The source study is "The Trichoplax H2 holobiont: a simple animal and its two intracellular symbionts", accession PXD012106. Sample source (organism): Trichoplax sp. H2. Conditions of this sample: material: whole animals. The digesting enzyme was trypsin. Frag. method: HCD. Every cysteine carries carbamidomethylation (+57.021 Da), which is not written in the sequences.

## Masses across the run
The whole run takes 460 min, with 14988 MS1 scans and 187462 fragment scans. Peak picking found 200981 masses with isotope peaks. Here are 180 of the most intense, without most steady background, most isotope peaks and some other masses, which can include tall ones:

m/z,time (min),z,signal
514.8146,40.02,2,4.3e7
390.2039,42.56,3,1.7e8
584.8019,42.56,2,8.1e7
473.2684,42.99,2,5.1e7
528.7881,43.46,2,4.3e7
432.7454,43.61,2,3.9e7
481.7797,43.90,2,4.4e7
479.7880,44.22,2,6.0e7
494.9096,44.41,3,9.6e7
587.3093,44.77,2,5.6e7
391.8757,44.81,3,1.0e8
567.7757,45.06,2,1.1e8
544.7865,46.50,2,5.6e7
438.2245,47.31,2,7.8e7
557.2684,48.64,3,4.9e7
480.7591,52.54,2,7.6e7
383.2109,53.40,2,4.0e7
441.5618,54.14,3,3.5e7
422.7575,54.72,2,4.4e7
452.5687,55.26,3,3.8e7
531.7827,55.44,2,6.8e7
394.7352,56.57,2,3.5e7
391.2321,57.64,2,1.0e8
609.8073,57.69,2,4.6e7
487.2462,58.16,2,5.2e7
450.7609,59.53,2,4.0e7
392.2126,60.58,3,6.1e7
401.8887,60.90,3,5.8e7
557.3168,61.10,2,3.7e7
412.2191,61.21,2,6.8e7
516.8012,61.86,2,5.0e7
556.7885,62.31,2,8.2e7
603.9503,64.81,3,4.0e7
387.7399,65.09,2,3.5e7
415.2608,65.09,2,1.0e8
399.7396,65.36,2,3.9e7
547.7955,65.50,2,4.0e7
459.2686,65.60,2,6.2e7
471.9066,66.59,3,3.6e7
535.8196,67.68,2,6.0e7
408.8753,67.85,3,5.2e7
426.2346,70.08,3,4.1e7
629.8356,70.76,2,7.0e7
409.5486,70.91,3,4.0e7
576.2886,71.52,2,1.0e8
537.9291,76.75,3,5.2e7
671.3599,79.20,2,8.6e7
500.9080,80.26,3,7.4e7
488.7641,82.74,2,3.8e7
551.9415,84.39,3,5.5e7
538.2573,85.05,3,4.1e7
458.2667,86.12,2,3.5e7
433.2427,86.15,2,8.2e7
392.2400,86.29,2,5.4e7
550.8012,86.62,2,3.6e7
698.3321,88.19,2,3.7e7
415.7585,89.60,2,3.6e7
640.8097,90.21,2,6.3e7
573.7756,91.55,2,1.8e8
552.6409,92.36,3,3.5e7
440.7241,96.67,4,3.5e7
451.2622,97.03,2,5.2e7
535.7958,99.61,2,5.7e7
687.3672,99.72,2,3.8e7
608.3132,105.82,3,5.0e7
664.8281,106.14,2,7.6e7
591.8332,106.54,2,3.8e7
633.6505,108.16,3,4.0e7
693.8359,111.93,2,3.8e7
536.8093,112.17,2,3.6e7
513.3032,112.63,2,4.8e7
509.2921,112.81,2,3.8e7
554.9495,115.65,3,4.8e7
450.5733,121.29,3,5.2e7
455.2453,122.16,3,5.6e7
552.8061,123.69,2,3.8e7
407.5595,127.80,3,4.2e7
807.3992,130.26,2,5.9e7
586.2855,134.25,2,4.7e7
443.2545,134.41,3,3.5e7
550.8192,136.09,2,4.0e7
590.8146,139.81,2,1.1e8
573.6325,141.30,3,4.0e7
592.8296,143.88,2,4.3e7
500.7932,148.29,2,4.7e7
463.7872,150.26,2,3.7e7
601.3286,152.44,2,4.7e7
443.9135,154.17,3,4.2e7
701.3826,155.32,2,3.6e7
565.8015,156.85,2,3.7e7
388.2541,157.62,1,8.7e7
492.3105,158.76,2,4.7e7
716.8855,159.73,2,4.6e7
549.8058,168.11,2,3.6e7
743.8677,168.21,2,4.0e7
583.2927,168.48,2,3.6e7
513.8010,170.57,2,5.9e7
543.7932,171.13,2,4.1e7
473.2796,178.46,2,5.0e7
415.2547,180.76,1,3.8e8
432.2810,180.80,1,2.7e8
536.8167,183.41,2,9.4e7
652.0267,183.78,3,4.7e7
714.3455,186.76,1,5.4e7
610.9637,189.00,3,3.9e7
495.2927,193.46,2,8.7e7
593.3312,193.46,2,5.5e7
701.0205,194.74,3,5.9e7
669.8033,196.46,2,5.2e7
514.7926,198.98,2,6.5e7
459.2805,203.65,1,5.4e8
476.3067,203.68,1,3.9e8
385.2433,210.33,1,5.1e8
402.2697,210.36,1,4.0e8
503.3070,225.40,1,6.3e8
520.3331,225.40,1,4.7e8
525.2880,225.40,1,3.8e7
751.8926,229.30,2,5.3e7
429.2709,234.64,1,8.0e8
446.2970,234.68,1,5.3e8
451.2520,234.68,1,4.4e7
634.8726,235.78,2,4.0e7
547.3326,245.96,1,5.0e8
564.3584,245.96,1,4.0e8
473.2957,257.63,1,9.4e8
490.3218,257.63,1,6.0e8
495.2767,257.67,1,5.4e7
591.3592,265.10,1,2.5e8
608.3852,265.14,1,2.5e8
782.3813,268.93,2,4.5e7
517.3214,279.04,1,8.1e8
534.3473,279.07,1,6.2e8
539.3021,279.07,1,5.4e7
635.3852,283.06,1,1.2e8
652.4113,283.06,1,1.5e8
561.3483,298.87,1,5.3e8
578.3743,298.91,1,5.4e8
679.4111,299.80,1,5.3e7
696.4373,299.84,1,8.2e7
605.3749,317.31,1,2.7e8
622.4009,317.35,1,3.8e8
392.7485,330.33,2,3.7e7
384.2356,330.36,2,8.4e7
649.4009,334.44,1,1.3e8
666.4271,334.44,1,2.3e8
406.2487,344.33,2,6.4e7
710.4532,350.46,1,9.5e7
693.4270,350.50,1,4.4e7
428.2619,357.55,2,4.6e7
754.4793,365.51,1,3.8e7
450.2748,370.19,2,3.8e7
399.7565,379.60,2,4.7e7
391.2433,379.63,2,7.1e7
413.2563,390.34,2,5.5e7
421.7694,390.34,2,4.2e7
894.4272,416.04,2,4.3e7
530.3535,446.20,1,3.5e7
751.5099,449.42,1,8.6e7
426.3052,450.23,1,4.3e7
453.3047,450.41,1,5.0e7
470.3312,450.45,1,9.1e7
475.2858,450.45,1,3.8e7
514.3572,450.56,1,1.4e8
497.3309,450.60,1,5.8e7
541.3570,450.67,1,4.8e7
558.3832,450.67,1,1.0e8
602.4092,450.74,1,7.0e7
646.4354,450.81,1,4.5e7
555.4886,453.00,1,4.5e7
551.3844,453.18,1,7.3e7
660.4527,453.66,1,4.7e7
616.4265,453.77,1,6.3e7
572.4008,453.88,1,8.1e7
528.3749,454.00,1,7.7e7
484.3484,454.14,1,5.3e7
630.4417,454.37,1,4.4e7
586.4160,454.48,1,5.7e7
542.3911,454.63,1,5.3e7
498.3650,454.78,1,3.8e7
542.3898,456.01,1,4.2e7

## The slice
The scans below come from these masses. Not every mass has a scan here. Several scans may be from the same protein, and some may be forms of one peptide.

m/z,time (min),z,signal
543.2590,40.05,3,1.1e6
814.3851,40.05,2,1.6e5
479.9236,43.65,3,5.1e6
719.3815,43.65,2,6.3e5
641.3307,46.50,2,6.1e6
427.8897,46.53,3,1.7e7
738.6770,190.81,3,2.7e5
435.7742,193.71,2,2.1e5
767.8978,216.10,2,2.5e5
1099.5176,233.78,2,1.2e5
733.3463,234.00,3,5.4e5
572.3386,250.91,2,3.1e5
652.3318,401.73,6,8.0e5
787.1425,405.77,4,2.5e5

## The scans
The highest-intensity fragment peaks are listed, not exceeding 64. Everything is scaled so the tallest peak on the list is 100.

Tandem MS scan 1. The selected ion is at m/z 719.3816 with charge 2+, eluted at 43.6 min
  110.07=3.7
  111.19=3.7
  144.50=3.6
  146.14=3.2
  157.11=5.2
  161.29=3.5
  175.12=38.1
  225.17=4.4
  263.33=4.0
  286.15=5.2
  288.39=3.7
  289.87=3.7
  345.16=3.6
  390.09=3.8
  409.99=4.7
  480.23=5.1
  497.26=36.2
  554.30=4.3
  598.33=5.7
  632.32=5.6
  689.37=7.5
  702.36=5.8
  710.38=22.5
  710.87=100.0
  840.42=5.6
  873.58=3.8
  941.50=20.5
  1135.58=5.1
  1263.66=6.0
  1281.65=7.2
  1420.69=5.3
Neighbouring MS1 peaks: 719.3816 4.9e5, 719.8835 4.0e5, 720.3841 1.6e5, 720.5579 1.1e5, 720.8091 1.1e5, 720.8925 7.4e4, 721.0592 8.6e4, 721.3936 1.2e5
Top hit: RIAQETLEGHQR
Confidence in the match: probable
Could also be: nothing close
Source protein: Band 7 domain-containing protein (TRIADDRAFT_21614, B3RP39, Trichoplax adhaerens)
Fragment ions: 175.12: y1, 497.26: y4, 840.42: y7, 1281.65: y11, 598.33: b5, 941.50: b8, 1135.58: b10, 1263.66: b11, 632.32: b11++, 157.11: y1-H2O, 286.15: y2-NH3, 480.23: y4-NH3, 710.38: prec-H2O++, 710.87: prec-NH3++, 110.07: H immonium

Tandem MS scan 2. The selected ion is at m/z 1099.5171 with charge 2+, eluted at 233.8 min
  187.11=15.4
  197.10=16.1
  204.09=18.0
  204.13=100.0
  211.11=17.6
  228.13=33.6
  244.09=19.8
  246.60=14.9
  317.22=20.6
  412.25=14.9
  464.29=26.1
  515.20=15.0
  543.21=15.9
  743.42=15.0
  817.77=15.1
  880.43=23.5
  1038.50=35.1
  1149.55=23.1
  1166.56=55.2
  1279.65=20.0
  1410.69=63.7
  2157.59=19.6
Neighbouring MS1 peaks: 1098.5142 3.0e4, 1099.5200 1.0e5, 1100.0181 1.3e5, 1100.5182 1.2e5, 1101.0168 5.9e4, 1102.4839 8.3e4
Top hit: VQSTNEEMLQSACQQFLGK
Confidence in the match: secure
Could also be: nothing close
Source protein: Band 7 domain-containing protein (TRIADDRAFT_21614, B3RP39, Trichoplax adhaerens)
Fragment ions: 204.13: y2, 317.22: y3, 464.29: y4, 880.43: y7, 1038.50: y9, 1166.56: y10, 1279.65: y11, 1410.69: y12, 228.13: b2, 187.11: y2-NH3, 211.11: b2-NH3, 244.09: NE internal

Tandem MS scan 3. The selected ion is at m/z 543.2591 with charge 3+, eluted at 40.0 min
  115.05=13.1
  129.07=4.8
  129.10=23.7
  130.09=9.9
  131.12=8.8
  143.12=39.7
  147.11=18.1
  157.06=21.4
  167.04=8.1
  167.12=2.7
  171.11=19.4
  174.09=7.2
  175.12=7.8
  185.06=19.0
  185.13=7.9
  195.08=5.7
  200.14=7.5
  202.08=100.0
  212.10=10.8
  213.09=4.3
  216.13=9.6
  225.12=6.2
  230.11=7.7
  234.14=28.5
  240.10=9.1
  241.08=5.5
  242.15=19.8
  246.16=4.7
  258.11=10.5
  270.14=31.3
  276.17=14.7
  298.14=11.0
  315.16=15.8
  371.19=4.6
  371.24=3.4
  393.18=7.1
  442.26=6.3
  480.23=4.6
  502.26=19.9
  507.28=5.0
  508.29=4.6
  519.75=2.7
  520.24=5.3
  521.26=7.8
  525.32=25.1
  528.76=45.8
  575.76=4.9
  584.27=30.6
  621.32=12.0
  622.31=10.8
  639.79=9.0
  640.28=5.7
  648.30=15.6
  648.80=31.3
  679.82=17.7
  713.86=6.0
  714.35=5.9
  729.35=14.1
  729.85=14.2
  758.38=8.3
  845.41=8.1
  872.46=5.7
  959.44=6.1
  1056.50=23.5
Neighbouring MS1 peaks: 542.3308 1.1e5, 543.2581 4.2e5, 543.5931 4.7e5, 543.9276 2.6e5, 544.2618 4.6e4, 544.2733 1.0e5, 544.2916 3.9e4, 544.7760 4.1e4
Top hit: SNIQEPNSHNSSVSK
Confidence in the match: secure
Could also be: nothing close
Source protein: Srp40 C-terminal domain-containing protein (TRIADDRAFT_59313, B3S4R0, Trichoplax adhaerens)
Fragment ions: 147.11: y1, 234.14: y2, 507.28: y5, 621.32: y6, 758.38: y7, 845.41: y8, 959.44: y9, 480.23: y9++, 1056.50: y10, 528.76: y10++, 713.86: y13++, 202.08: b2, 315.16: b3, 129.10: y1-H2O, 130.09: y1-NH3, 216.13: y2-H2O, 519.75: y10-H2O++, 520.24: y10-NH3++, 584.27: y11-H2O++, 648.30: y12-H2O++, 648.80: y12-NH3++, 185.06: b2-NH3, 298.14: b3-NH3, 174.09: a2, 212.10: PN internal, 230.11: QE-CO internal, 240.10: QE-H2O internal, 242.15: IQ internal, 258.11: QE internal, 371.19: IQE internal

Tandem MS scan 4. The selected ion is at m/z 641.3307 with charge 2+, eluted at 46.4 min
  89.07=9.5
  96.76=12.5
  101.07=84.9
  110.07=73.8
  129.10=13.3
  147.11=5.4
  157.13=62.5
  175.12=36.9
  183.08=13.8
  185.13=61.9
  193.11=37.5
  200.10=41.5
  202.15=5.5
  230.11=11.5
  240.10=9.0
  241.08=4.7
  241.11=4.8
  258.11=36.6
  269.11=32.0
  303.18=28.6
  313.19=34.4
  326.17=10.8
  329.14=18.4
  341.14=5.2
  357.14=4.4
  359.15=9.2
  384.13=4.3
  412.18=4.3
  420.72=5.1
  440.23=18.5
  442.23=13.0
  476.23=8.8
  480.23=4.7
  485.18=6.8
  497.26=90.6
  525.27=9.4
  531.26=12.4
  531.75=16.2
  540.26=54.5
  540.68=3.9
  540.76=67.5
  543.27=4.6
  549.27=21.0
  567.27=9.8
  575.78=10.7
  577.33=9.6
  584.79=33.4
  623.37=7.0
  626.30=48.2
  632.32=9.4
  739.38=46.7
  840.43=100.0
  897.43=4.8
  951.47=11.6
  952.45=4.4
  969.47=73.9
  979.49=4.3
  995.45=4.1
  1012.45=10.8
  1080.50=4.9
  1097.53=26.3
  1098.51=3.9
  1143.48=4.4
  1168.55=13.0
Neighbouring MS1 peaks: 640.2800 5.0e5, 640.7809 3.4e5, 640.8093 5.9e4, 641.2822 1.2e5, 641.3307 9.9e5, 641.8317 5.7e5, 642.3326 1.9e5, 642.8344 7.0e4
Against scan 1, the neutral mass is about 156.10 Da lighter. The peaks in common include scan 1's y1, y4 and y7. Shifted by that mass: that scan's b5 to 442.23 (b4 here), b10 to 979.49 (b9 here).
Top hit: IAQETLEGHQR
Confidence in the match: secure
Could also be: nothing close
Source protein: Band 7 domain-containing protein (TRIADDRAFT_21614, B3RP39, Trichoplax adhaerens)
Fragment ions: 175.12: y1, 303.18: y2, 440.23: y3, 497.26: y4, 626.30: y5, 739.38: y6, 840.43: y7, 420.72: y7++, 969.47: y8, 1097.53: y9, 549.27: y9++, 584.79: y10++, 185.13: b2, 313.19: b3, 442.23: b4, 543.27: b5, 979.49: b9, 480.23: y4-NH3, 951.47: y8-H2O, 952.45: y8-NH3, 476.23: y8-H2O++, 1080.50: y9-NH3, 540.26: y9-H2O++, 540.76: y9-NH3++, 575.78: y10-H2O++, 525.27: b5-H2O, 157.13: a2, 632.32: prec-H2O++, 200.10: AQ internal, 230.11: QE-CO internal, 240.10: QE-H2O internal, 258.11: QE internal, 329.14: AQE internal, 341.14: QET-H2O internal, 359.15: QET internal, 101.07: Q immonium, 110.07: H immonium

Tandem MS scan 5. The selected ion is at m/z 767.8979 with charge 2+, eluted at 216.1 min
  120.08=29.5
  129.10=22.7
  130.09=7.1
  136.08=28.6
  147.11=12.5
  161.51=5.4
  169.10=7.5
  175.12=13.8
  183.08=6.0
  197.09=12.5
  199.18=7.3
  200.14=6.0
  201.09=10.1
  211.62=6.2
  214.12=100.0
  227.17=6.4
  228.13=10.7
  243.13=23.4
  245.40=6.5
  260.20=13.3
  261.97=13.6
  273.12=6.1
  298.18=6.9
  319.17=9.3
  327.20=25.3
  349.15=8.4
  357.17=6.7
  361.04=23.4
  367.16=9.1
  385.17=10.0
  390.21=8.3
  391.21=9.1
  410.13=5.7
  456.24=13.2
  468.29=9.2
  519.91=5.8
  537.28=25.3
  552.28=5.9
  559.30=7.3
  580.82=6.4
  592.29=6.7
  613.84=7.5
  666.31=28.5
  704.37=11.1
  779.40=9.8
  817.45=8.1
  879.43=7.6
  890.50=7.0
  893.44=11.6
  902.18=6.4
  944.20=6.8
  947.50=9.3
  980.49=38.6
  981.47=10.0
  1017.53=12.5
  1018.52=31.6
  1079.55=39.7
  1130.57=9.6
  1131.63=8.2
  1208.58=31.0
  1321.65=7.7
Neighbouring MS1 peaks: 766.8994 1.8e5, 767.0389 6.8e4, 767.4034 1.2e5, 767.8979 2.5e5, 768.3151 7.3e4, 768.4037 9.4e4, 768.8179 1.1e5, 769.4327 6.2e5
Top hit: VNIEVSNIESQFR
Confidence in the match: secure
Could also be: nothing close
Source protein: Srp40 C-terminal domain-containing protein (TRIADDRAFT_59313, B3S4R0, Trichoplax adhaerens)
Fragment ions: 175.12: y1, 537.28: y4, 666.31: y5, 779.40: y6, 390.21: y6++, 893.44: y7, 980.49: y8, 1079.55: y9, 1208.58: y10, 1321.65: y11, 214.12: b2, 327.20: b3, 456.24: b4, 197.09: b2-NH3, 981.47: b9-NH3, 228.13: NI internal, 243.13: IE internal, 120.08: F immonium
Probably mixed in: EATTLAEISNLAGRS (2+), giving 201.09: b2, 319.17: y3, 704.37: y7, 817.45: y8, 1017.53: y10

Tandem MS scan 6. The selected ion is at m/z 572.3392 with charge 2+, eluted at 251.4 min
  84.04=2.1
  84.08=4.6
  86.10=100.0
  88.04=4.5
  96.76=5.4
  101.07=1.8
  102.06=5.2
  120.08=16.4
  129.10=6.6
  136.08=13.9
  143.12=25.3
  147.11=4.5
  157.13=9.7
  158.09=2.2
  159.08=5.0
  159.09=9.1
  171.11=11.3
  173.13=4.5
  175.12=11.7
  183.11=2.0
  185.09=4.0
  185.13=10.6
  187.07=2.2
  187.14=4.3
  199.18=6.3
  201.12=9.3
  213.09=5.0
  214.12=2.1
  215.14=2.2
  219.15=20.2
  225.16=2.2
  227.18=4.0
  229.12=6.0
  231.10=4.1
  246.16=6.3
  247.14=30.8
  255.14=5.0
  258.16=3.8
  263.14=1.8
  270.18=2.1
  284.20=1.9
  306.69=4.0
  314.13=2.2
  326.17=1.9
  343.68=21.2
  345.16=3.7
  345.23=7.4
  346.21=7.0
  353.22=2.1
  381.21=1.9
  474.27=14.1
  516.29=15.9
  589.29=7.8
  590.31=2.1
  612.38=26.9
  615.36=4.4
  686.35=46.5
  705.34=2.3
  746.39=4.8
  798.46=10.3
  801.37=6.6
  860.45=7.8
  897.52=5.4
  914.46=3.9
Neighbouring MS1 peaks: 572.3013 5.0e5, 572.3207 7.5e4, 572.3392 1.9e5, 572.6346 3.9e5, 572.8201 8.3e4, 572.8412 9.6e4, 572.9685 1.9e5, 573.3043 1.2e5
Top hit: VFVWPIVQR
Confidence in the match: probable
Could also be: nothing close
Source protein: Band 7 domain-containing protein (TRIADDRAFT_21614, B3RP39, Trichoplax adhaerens)
Fragment ions: 175.12: y1, 612.38: y5, 306.69: y5++, 798.46: y6, 897.52: y7, 247.14: b2, 346.21: b3, 158.09: y1-NH3, 219.15: a2, 84.04: Q-NH3 immonium, 86.10: L/I immonium, 101.07: Q immonium, 120.08: F immonium, 159.09: W immonium

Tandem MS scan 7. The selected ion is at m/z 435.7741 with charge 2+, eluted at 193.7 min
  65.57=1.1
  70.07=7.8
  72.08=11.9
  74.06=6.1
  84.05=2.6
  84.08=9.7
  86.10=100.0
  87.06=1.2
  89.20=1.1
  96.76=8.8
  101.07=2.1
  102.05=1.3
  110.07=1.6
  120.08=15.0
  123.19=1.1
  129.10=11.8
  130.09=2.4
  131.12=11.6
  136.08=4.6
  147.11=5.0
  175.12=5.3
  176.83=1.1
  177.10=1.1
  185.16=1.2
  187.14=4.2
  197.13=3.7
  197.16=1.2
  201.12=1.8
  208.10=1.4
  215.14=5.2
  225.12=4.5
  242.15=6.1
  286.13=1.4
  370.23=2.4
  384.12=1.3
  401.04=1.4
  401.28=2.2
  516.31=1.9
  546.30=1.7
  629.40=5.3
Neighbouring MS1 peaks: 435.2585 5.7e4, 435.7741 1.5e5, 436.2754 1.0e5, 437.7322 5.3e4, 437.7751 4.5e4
Top hit: not identified

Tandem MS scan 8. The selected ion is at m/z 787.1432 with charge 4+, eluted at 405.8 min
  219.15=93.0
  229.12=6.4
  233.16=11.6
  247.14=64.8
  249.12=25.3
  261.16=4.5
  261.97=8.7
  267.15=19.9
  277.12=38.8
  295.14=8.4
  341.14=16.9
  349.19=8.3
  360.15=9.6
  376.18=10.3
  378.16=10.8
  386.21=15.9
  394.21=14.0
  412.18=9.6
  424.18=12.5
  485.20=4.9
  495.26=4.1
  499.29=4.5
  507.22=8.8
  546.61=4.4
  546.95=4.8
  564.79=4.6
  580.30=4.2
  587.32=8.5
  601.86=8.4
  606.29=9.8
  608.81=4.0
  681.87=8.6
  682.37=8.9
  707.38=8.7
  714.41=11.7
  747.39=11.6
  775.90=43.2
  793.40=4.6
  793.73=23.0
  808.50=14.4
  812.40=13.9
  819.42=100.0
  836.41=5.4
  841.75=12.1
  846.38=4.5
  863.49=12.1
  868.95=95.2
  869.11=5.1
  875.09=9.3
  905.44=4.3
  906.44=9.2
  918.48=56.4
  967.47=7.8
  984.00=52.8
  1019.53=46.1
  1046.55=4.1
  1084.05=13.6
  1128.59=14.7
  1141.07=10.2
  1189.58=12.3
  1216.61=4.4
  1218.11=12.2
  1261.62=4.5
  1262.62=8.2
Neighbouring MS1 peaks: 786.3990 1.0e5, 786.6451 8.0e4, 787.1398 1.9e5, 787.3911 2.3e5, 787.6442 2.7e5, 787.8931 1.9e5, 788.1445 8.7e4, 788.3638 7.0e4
Top hit: VFFETSGPNEAMVVSGMCHTRPLVIPGGR
Confidence in the match: secure
Could also be: nothing close
Source protein: Band 7 domain-containing protein (TRIADDRAFT_21614, B3RP39, Trichoplax adhaerens)
Fragment ions: 386.21: y4, 499.29: y5, 808.50: y8, 601.86: y11++, 681.87: y12++, 747.39: y13++, 775.90: y14++, 819.42: y15++, 546.61: y15+++, 868.95: y16++, 918.48: y17++, 984.00: y18++, 1019.53: y19++, 1084.05: y20++, 1141.07: y21++, 1189.58: y22++, 793.40: y22+++, 1218.11: y23++, 812.40: y23+++, 1261.62: y24++, 875.09: y25+++, 247.14: b2, 394.21: b3, 606.29: b5-H2O, 219.15: a2, 249.12: FE-CO internal, 267.15: FF-CO internal, 277.12: FE internal, 295.14: FF internal, 341.14: PNE internal, 360.15: FET-H2O internal, 378.16: FET internal, 412.18: PNEA internal, 424.18: FFE internal, 546.95: y15+++ 13C, 682.37: y12++ 13C

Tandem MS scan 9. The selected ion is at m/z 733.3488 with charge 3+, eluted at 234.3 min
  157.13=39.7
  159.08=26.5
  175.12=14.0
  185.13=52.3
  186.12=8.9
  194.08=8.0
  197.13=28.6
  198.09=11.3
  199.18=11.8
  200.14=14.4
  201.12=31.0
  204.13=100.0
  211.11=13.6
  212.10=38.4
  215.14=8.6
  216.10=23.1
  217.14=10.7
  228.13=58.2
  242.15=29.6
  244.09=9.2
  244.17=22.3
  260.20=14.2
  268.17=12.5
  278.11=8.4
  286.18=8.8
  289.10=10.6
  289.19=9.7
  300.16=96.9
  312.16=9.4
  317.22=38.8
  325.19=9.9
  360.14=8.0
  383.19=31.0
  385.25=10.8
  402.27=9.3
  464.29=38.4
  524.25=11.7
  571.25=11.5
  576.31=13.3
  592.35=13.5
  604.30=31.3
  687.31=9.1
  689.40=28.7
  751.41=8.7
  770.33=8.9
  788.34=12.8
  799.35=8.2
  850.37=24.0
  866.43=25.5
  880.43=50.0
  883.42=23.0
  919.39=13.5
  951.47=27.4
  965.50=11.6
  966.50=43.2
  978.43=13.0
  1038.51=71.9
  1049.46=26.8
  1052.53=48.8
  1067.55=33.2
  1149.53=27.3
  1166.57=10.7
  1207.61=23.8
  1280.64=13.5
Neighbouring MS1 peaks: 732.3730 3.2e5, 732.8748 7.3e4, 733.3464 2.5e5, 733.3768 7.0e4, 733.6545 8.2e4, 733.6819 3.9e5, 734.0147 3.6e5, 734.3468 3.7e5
The same neutral mass as scan 2, in a different charge state and at about the same time. Shared peaks include that scan's b2, y2, y3, y4, y7 and y9.
Top hit: VQSTNEEMLQSACQQFLGK
Confidence in the match: secure
Could also be: nothing close
Source protein: Band 7 domain-containing protein (TRIADDRAFT_21614, B3RP39, Trichoplax adhaerens)
Fragment ions: 204.13: y2, 317.22: y3, 464.29: y4, 592.35: y5, 880.43: y7, 951.47: y8, 1038.51: y9, 228.13: b2, 788.34: b7, 919.39: b8, 186.12: y2-H2O, 1149.53: y10-NH3, 211.11: b2-NH3, 770.33: b7-H2O, 200.14: a2, 360.14: ACQ internal

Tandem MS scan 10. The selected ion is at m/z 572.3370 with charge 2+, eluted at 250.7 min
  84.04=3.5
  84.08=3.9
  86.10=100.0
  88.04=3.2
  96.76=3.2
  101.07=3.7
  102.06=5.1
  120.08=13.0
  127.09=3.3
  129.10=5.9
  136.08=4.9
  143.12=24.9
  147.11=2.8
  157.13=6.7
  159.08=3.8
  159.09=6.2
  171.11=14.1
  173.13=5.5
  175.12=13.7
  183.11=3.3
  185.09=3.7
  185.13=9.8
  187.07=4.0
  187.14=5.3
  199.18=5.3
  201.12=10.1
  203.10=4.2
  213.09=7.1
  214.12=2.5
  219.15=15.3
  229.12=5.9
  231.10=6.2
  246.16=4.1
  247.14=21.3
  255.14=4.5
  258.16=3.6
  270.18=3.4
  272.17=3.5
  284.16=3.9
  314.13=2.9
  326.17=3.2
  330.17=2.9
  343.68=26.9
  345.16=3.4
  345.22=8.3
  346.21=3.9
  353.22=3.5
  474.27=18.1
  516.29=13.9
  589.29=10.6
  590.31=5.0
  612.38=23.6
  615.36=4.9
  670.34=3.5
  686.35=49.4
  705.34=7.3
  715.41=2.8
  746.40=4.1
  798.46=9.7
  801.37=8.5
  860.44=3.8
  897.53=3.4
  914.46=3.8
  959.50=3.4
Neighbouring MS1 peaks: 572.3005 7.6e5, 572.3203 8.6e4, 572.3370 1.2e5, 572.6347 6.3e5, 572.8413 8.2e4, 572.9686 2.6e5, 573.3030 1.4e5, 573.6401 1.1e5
The same precursor as scan 6. Shared peaks include scan 6's b2, b3, y1, y5, y6 and y7.
Top hit: VFVWPIVQR
Confidence in the match: secure
Could also be: nothing close
Source protein: Band 7 domain-containing protein (TRIADDRAFT_21614, B3RP39, Trichoplax adhaerens)
Fragment ions: 175.12: y1, 612.38: y5, 798.46: y6, 897.53: y7, 247.14: b2, 346.21: b3, 219.15: a2, 84.04: Q-NH3 immonium, 86.10: L/I immonium, 101.07: Q immonium, 120.08: F immonium, 159.09: W immonium

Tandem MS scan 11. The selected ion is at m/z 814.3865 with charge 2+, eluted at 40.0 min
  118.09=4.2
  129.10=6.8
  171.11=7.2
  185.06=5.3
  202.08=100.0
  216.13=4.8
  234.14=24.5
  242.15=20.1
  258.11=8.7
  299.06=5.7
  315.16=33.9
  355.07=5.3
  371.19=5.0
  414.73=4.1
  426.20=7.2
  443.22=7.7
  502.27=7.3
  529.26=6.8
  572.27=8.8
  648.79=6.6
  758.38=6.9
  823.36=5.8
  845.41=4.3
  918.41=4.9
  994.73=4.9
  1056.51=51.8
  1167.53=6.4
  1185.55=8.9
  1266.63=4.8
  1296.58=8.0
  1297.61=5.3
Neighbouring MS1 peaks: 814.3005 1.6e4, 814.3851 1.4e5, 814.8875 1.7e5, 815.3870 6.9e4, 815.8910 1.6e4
The same neutral mass as scan 3, at another charge and at about the same time. Shared peaks include scan 3's b2, b3, y2, y7, y8 and y10.
Top hit: SNIQEPNSHNSSVSK
Confidence in the match: secure
Could also be: nothing close
Source protein: Srp40 C-terminal domain-containing protein (TRIADDRAFT_59313, B3S4R0, Trichoplax adhaerens)
Fragment ions: 234.14: y2, 758.38: y7, 845.41: y8, 1056.51: y10, 1185.55: y11, 202.08: b2, 315.16: b3, 443.22: b4, 572.27: b5, 129.10: y1-H2O, 216.13: y2-H2O, 1167.53: y11-H2O, 1296.58: y12-NH3, 648.79: y12-NH3++, 185.06: b2-NH3, 426.20: b4-NH3, 242.15: IQ internal, 258.11: QE internal, 371.19: IQE internal

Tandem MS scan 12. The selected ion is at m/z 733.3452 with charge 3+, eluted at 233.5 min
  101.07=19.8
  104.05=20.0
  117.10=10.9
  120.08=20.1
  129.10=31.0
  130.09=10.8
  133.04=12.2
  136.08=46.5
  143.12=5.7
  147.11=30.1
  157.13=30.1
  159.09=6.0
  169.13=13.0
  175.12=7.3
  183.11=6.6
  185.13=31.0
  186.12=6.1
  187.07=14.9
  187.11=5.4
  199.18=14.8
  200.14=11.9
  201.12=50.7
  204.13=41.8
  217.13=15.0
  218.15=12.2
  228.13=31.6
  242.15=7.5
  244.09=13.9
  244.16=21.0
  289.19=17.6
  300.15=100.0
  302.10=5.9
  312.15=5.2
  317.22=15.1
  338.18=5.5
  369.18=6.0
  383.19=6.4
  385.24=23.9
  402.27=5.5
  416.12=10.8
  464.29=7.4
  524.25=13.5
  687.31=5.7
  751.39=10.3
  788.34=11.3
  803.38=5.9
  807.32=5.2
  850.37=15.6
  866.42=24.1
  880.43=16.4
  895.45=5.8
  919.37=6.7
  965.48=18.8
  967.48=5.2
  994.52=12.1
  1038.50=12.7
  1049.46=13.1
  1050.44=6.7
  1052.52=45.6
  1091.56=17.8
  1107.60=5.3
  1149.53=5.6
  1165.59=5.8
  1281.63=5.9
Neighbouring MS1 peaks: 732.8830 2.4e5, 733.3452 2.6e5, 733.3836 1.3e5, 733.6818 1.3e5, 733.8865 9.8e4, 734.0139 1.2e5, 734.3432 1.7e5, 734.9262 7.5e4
Same neutral mass as scan 2, in a different charge state and at about the same time. Shared peaks include that scan's b2, y2, y3, y4, y7 and y9.
Top hit: VQSTNEEMLQSACQQFLGK
Confidence in the match: secure
Could also be: nothing close
Source protein: Band 7 domain-containing protein (TRIADDRAFT_21614, B3RP39, Trichoplax adhaerens)
Fragment ions: 147.11: y1, 204.13: y2, 317.22: y3, 464.29: y4, 880.43: y7, 1038.50: y9, 228.13: b2, 788.34: b7, 129.10: y1-H2O, 130.09: y1-NH3, 186.12: y2-H2O, 187.11: y2-NH3, 1149.53: y10-NH3, 200.14: a2, 101.07: Q immonium, 104.05: M immonium, 120.08: F immonium, 133.04: C(cam) immonium
Probably mixed in: LADISVDDSFIAAK (2+), giving 185.13: b2, 218.15: y2, 289.19: y3, 300.15: b3, 402.27: y4, 866.42: y8, 1052.52: y10

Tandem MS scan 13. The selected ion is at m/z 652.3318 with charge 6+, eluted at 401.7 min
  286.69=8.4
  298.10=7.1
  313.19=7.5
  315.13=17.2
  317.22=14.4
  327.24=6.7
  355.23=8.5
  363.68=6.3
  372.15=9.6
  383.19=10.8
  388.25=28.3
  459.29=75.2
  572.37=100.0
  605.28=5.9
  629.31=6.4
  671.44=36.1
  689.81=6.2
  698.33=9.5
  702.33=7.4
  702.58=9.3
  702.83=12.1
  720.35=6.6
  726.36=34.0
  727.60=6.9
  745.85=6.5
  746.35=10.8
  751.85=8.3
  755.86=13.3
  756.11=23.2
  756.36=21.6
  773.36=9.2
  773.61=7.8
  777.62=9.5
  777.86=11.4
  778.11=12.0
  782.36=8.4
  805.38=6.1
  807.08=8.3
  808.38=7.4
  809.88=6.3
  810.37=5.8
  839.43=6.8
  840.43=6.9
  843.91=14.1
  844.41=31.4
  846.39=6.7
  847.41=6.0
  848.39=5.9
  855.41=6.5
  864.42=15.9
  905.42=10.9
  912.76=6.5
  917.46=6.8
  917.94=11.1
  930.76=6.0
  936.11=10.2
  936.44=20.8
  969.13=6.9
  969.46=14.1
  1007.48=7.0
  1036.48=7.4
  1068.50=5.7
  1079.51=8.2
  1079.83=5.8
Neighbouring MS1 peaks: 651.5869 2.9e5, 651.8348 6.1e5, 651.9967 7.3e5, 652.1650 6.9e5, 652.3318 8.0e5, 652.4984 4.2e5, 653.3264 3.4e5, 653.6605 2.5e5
Top hit: no reliable match

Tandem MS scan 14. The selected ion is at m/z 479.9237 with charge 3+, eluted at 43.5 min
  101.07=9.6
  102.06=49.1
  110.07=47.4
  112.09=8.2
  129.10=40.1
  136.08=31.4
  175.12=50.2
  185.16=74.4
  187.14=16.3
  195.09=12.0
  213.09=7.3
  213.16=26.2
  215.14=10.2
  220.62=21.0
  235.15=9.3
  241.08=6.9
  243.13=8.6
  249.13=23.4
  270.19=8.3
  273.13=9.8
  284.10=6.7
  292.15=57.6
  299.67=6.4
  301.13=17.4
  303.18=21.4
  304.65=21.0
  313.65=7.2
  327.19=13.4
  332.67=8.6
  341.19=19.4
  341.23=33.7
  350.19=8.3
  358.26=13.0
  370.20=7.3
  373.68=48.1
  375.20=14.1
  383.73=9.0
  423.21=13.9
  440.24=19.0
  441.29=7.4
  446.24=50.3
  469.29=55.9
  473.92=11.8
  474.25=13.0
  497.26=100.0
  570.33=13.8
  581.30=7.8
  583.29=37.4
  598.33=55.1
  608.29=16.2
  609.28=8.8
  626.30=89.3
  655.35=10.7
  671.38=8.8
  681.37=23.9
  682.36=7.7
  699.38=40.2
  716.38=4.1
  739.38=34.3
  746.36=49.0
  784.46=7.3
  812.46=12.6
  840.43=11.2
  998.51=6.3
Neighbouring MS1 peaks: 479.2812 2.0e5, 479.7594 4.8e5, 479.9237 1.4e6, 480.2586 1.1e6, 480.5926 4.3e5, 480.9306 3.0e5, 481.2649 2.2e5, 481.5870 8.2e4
The same neutral mass as scan 1, in a different charge state and at about the same time. Shared peaks include scan 1's b5, y1, y4 and y7.
Top hit: RIAQETLEGHQR
Confidence in the match: secure
Could also be: nothing close
Source protein: Band 7 domain-containing protein (TRIADDRAFT_21614, B3RP39, Trichoplax adhaerens)
Fragment ions: 175.12: y1, 303.18: y2, 440.24: y3, 220.62: y3++, 497.26: y4, 249.13: y4++, 626.30: y5, 313.65: y5++, 739.38: y6, 370.20: y6++, 840.43: y7, 270.19: b2, 341.23: b3, 469.29: b4, 235.15: b4++, 598.33: b5, 299.67: b5++, 699.38: b6, 350.19: b6++, 812.46: b7, 423.21: y3-NH3, 608.29: y5-H2O, 304.65: y5-H2O++, 581.30: b5-NH3, 681.37: b6-H2O, 341.19: b6-H2O++, 441.29: a4, 570.33: a5, 784.46: a7, 473.92: prec-H2O+++, 474.25: prec-NH3+++, 187.14: TL-CO internal, 195.09: GH internal, 215.14: TL internal, 243.13: LE internal, 101.07: Q immonium, 102.06: E immonium, 110.07: H immonium, 112.09: R-NH3 immonium
Probably mixed in: LVYHAAER (2+), giving 213.16: b2, 375.20: y3, 446.24: y4, 583.29: y5, 746.36: y6

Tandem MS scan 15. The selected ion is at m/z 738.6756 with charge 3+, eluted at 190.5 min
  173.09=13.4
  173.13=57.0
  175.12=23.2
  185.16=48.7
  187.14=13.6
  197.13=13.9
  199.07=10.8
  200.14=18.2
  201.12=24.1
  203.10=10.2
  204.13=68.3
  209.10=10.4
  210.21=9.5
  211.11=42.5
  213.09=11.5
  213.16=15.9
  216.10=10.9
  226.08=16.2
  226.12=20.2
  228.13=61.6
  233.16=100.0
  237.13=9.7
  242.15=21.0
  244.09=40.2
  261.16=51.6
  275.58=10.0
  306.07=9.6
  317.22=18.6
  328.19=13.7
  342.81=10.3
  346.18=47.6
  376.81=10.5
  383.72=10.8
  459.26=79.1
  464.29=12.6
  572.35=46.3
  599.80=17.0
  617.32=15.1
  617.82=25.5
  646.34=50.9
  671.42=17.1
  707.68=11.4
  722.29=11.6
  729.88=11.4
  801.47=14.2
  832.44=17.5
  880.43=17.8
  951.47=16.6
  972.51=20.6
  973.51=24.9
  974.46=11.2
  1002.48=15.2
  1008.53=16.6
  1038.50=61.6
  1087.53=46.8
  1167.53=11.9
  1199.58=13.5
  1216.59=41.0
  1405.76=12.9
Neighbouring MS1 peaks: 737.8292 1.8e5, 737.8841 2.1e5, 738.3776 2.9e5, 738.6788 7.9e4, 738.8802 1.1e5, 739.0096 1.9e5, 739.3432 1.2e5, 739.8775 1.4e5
Relative to scan 9, this peptide measures about 15.98 Da heavier. The peaks in common include that scan's b2, y2, y3, y4, y7, y8 and y9.
Top hit: VQSTNEEM(ox)LQSACQQFLGK
Confidence in the match: probable
Could also be: nothing close
Source protein: Band 7 domain-containing protein (TRIADDRAFT_21614, B3RP39, Trichoplax adhaerens)
Fragment ions: 204.13: y2, 317.22: y3, 464.29: y4, 880.43: y7, 951.47: y8, 1038.50: y9, 228.13: b2, 211.11: b2-NH3, 200.14: a2
Probably mixed in: FLQDGDEVIINGR (2+), giving 175.12: y1, 261.16: b2, 346.18: y3, 459.26: y4, 572.35: y5, 671.42: y6, 972.51: y9, 1087.53: y10

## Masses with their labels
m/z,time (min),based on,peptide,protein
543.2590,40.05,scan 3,SNIQEPNSHNSSVSK,Srp40 C-terminal domain-containing protein (B3S4R0)
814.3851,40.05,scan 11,SNIQEPNSHNSSVSK,Srp40 C-terminal domain-containing protein (B3S4R0)
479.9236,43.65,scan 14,RIAQETLEGHQR,Band 7 domain-containing protein (B3RP39)
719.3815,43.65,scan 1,RIAQETLEGHQR,Band 7 domain-containing protein (B3RP39)
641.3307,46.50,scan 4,IAQETLEGHQR,Band 7 domain-containing protein (B3RP39)
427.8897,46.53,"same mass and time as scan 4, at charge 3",IAQETLEGHQR,Band 7 domain-containing protein (B3RP39)
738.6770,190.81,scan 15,VQSTNEEM(ox)LQSACQQFLGK,Band 7 domain-containing protein (B3RP39)
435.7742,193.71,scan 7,not assigned,-
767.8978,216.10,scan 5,VNIEVSNIESQFR,Srp40 C-terminal domain-containing protein (B3S4R0)
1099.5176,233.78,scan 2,VQSTNEEMLQSACQQFLGK,Band 7 domain-containing protein (B3RP39)
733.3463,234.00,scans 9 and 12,VQSTNEEMLQSACQQFLGK,Band 7 domain-containing protein (B3RP39)
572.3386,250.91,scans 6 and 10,VFVWPIVQR,Band 7 domain-containing protein (B3RP39)
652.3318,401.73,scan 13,not assigned,-
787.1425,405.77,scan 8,VFFETSGPNEAMVVSGMCHTRPLVIPGGR,Band 7 domain-containing protein (B3RP39)

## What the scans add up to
- Scans 1, 2, 4, 6, 8, 9, 10, 12, 14 and 15: 5 peptides of Band 7 domain-containing protein (TRIADDRAFT_21614, B3RP39, Trichoplax adhaerens). These scans cover residues 2-39, 75-93 and 100-111 of its 434 residues.
- Scans 3, 5 and 11: 2 peptides of Srp40 C-terminal domain-containing protein (TRIADDRAFT_59313, B3S4R0, Trichoplax adhaerens). These scans cover residues 329-343 and 359-371 of its 429 residues.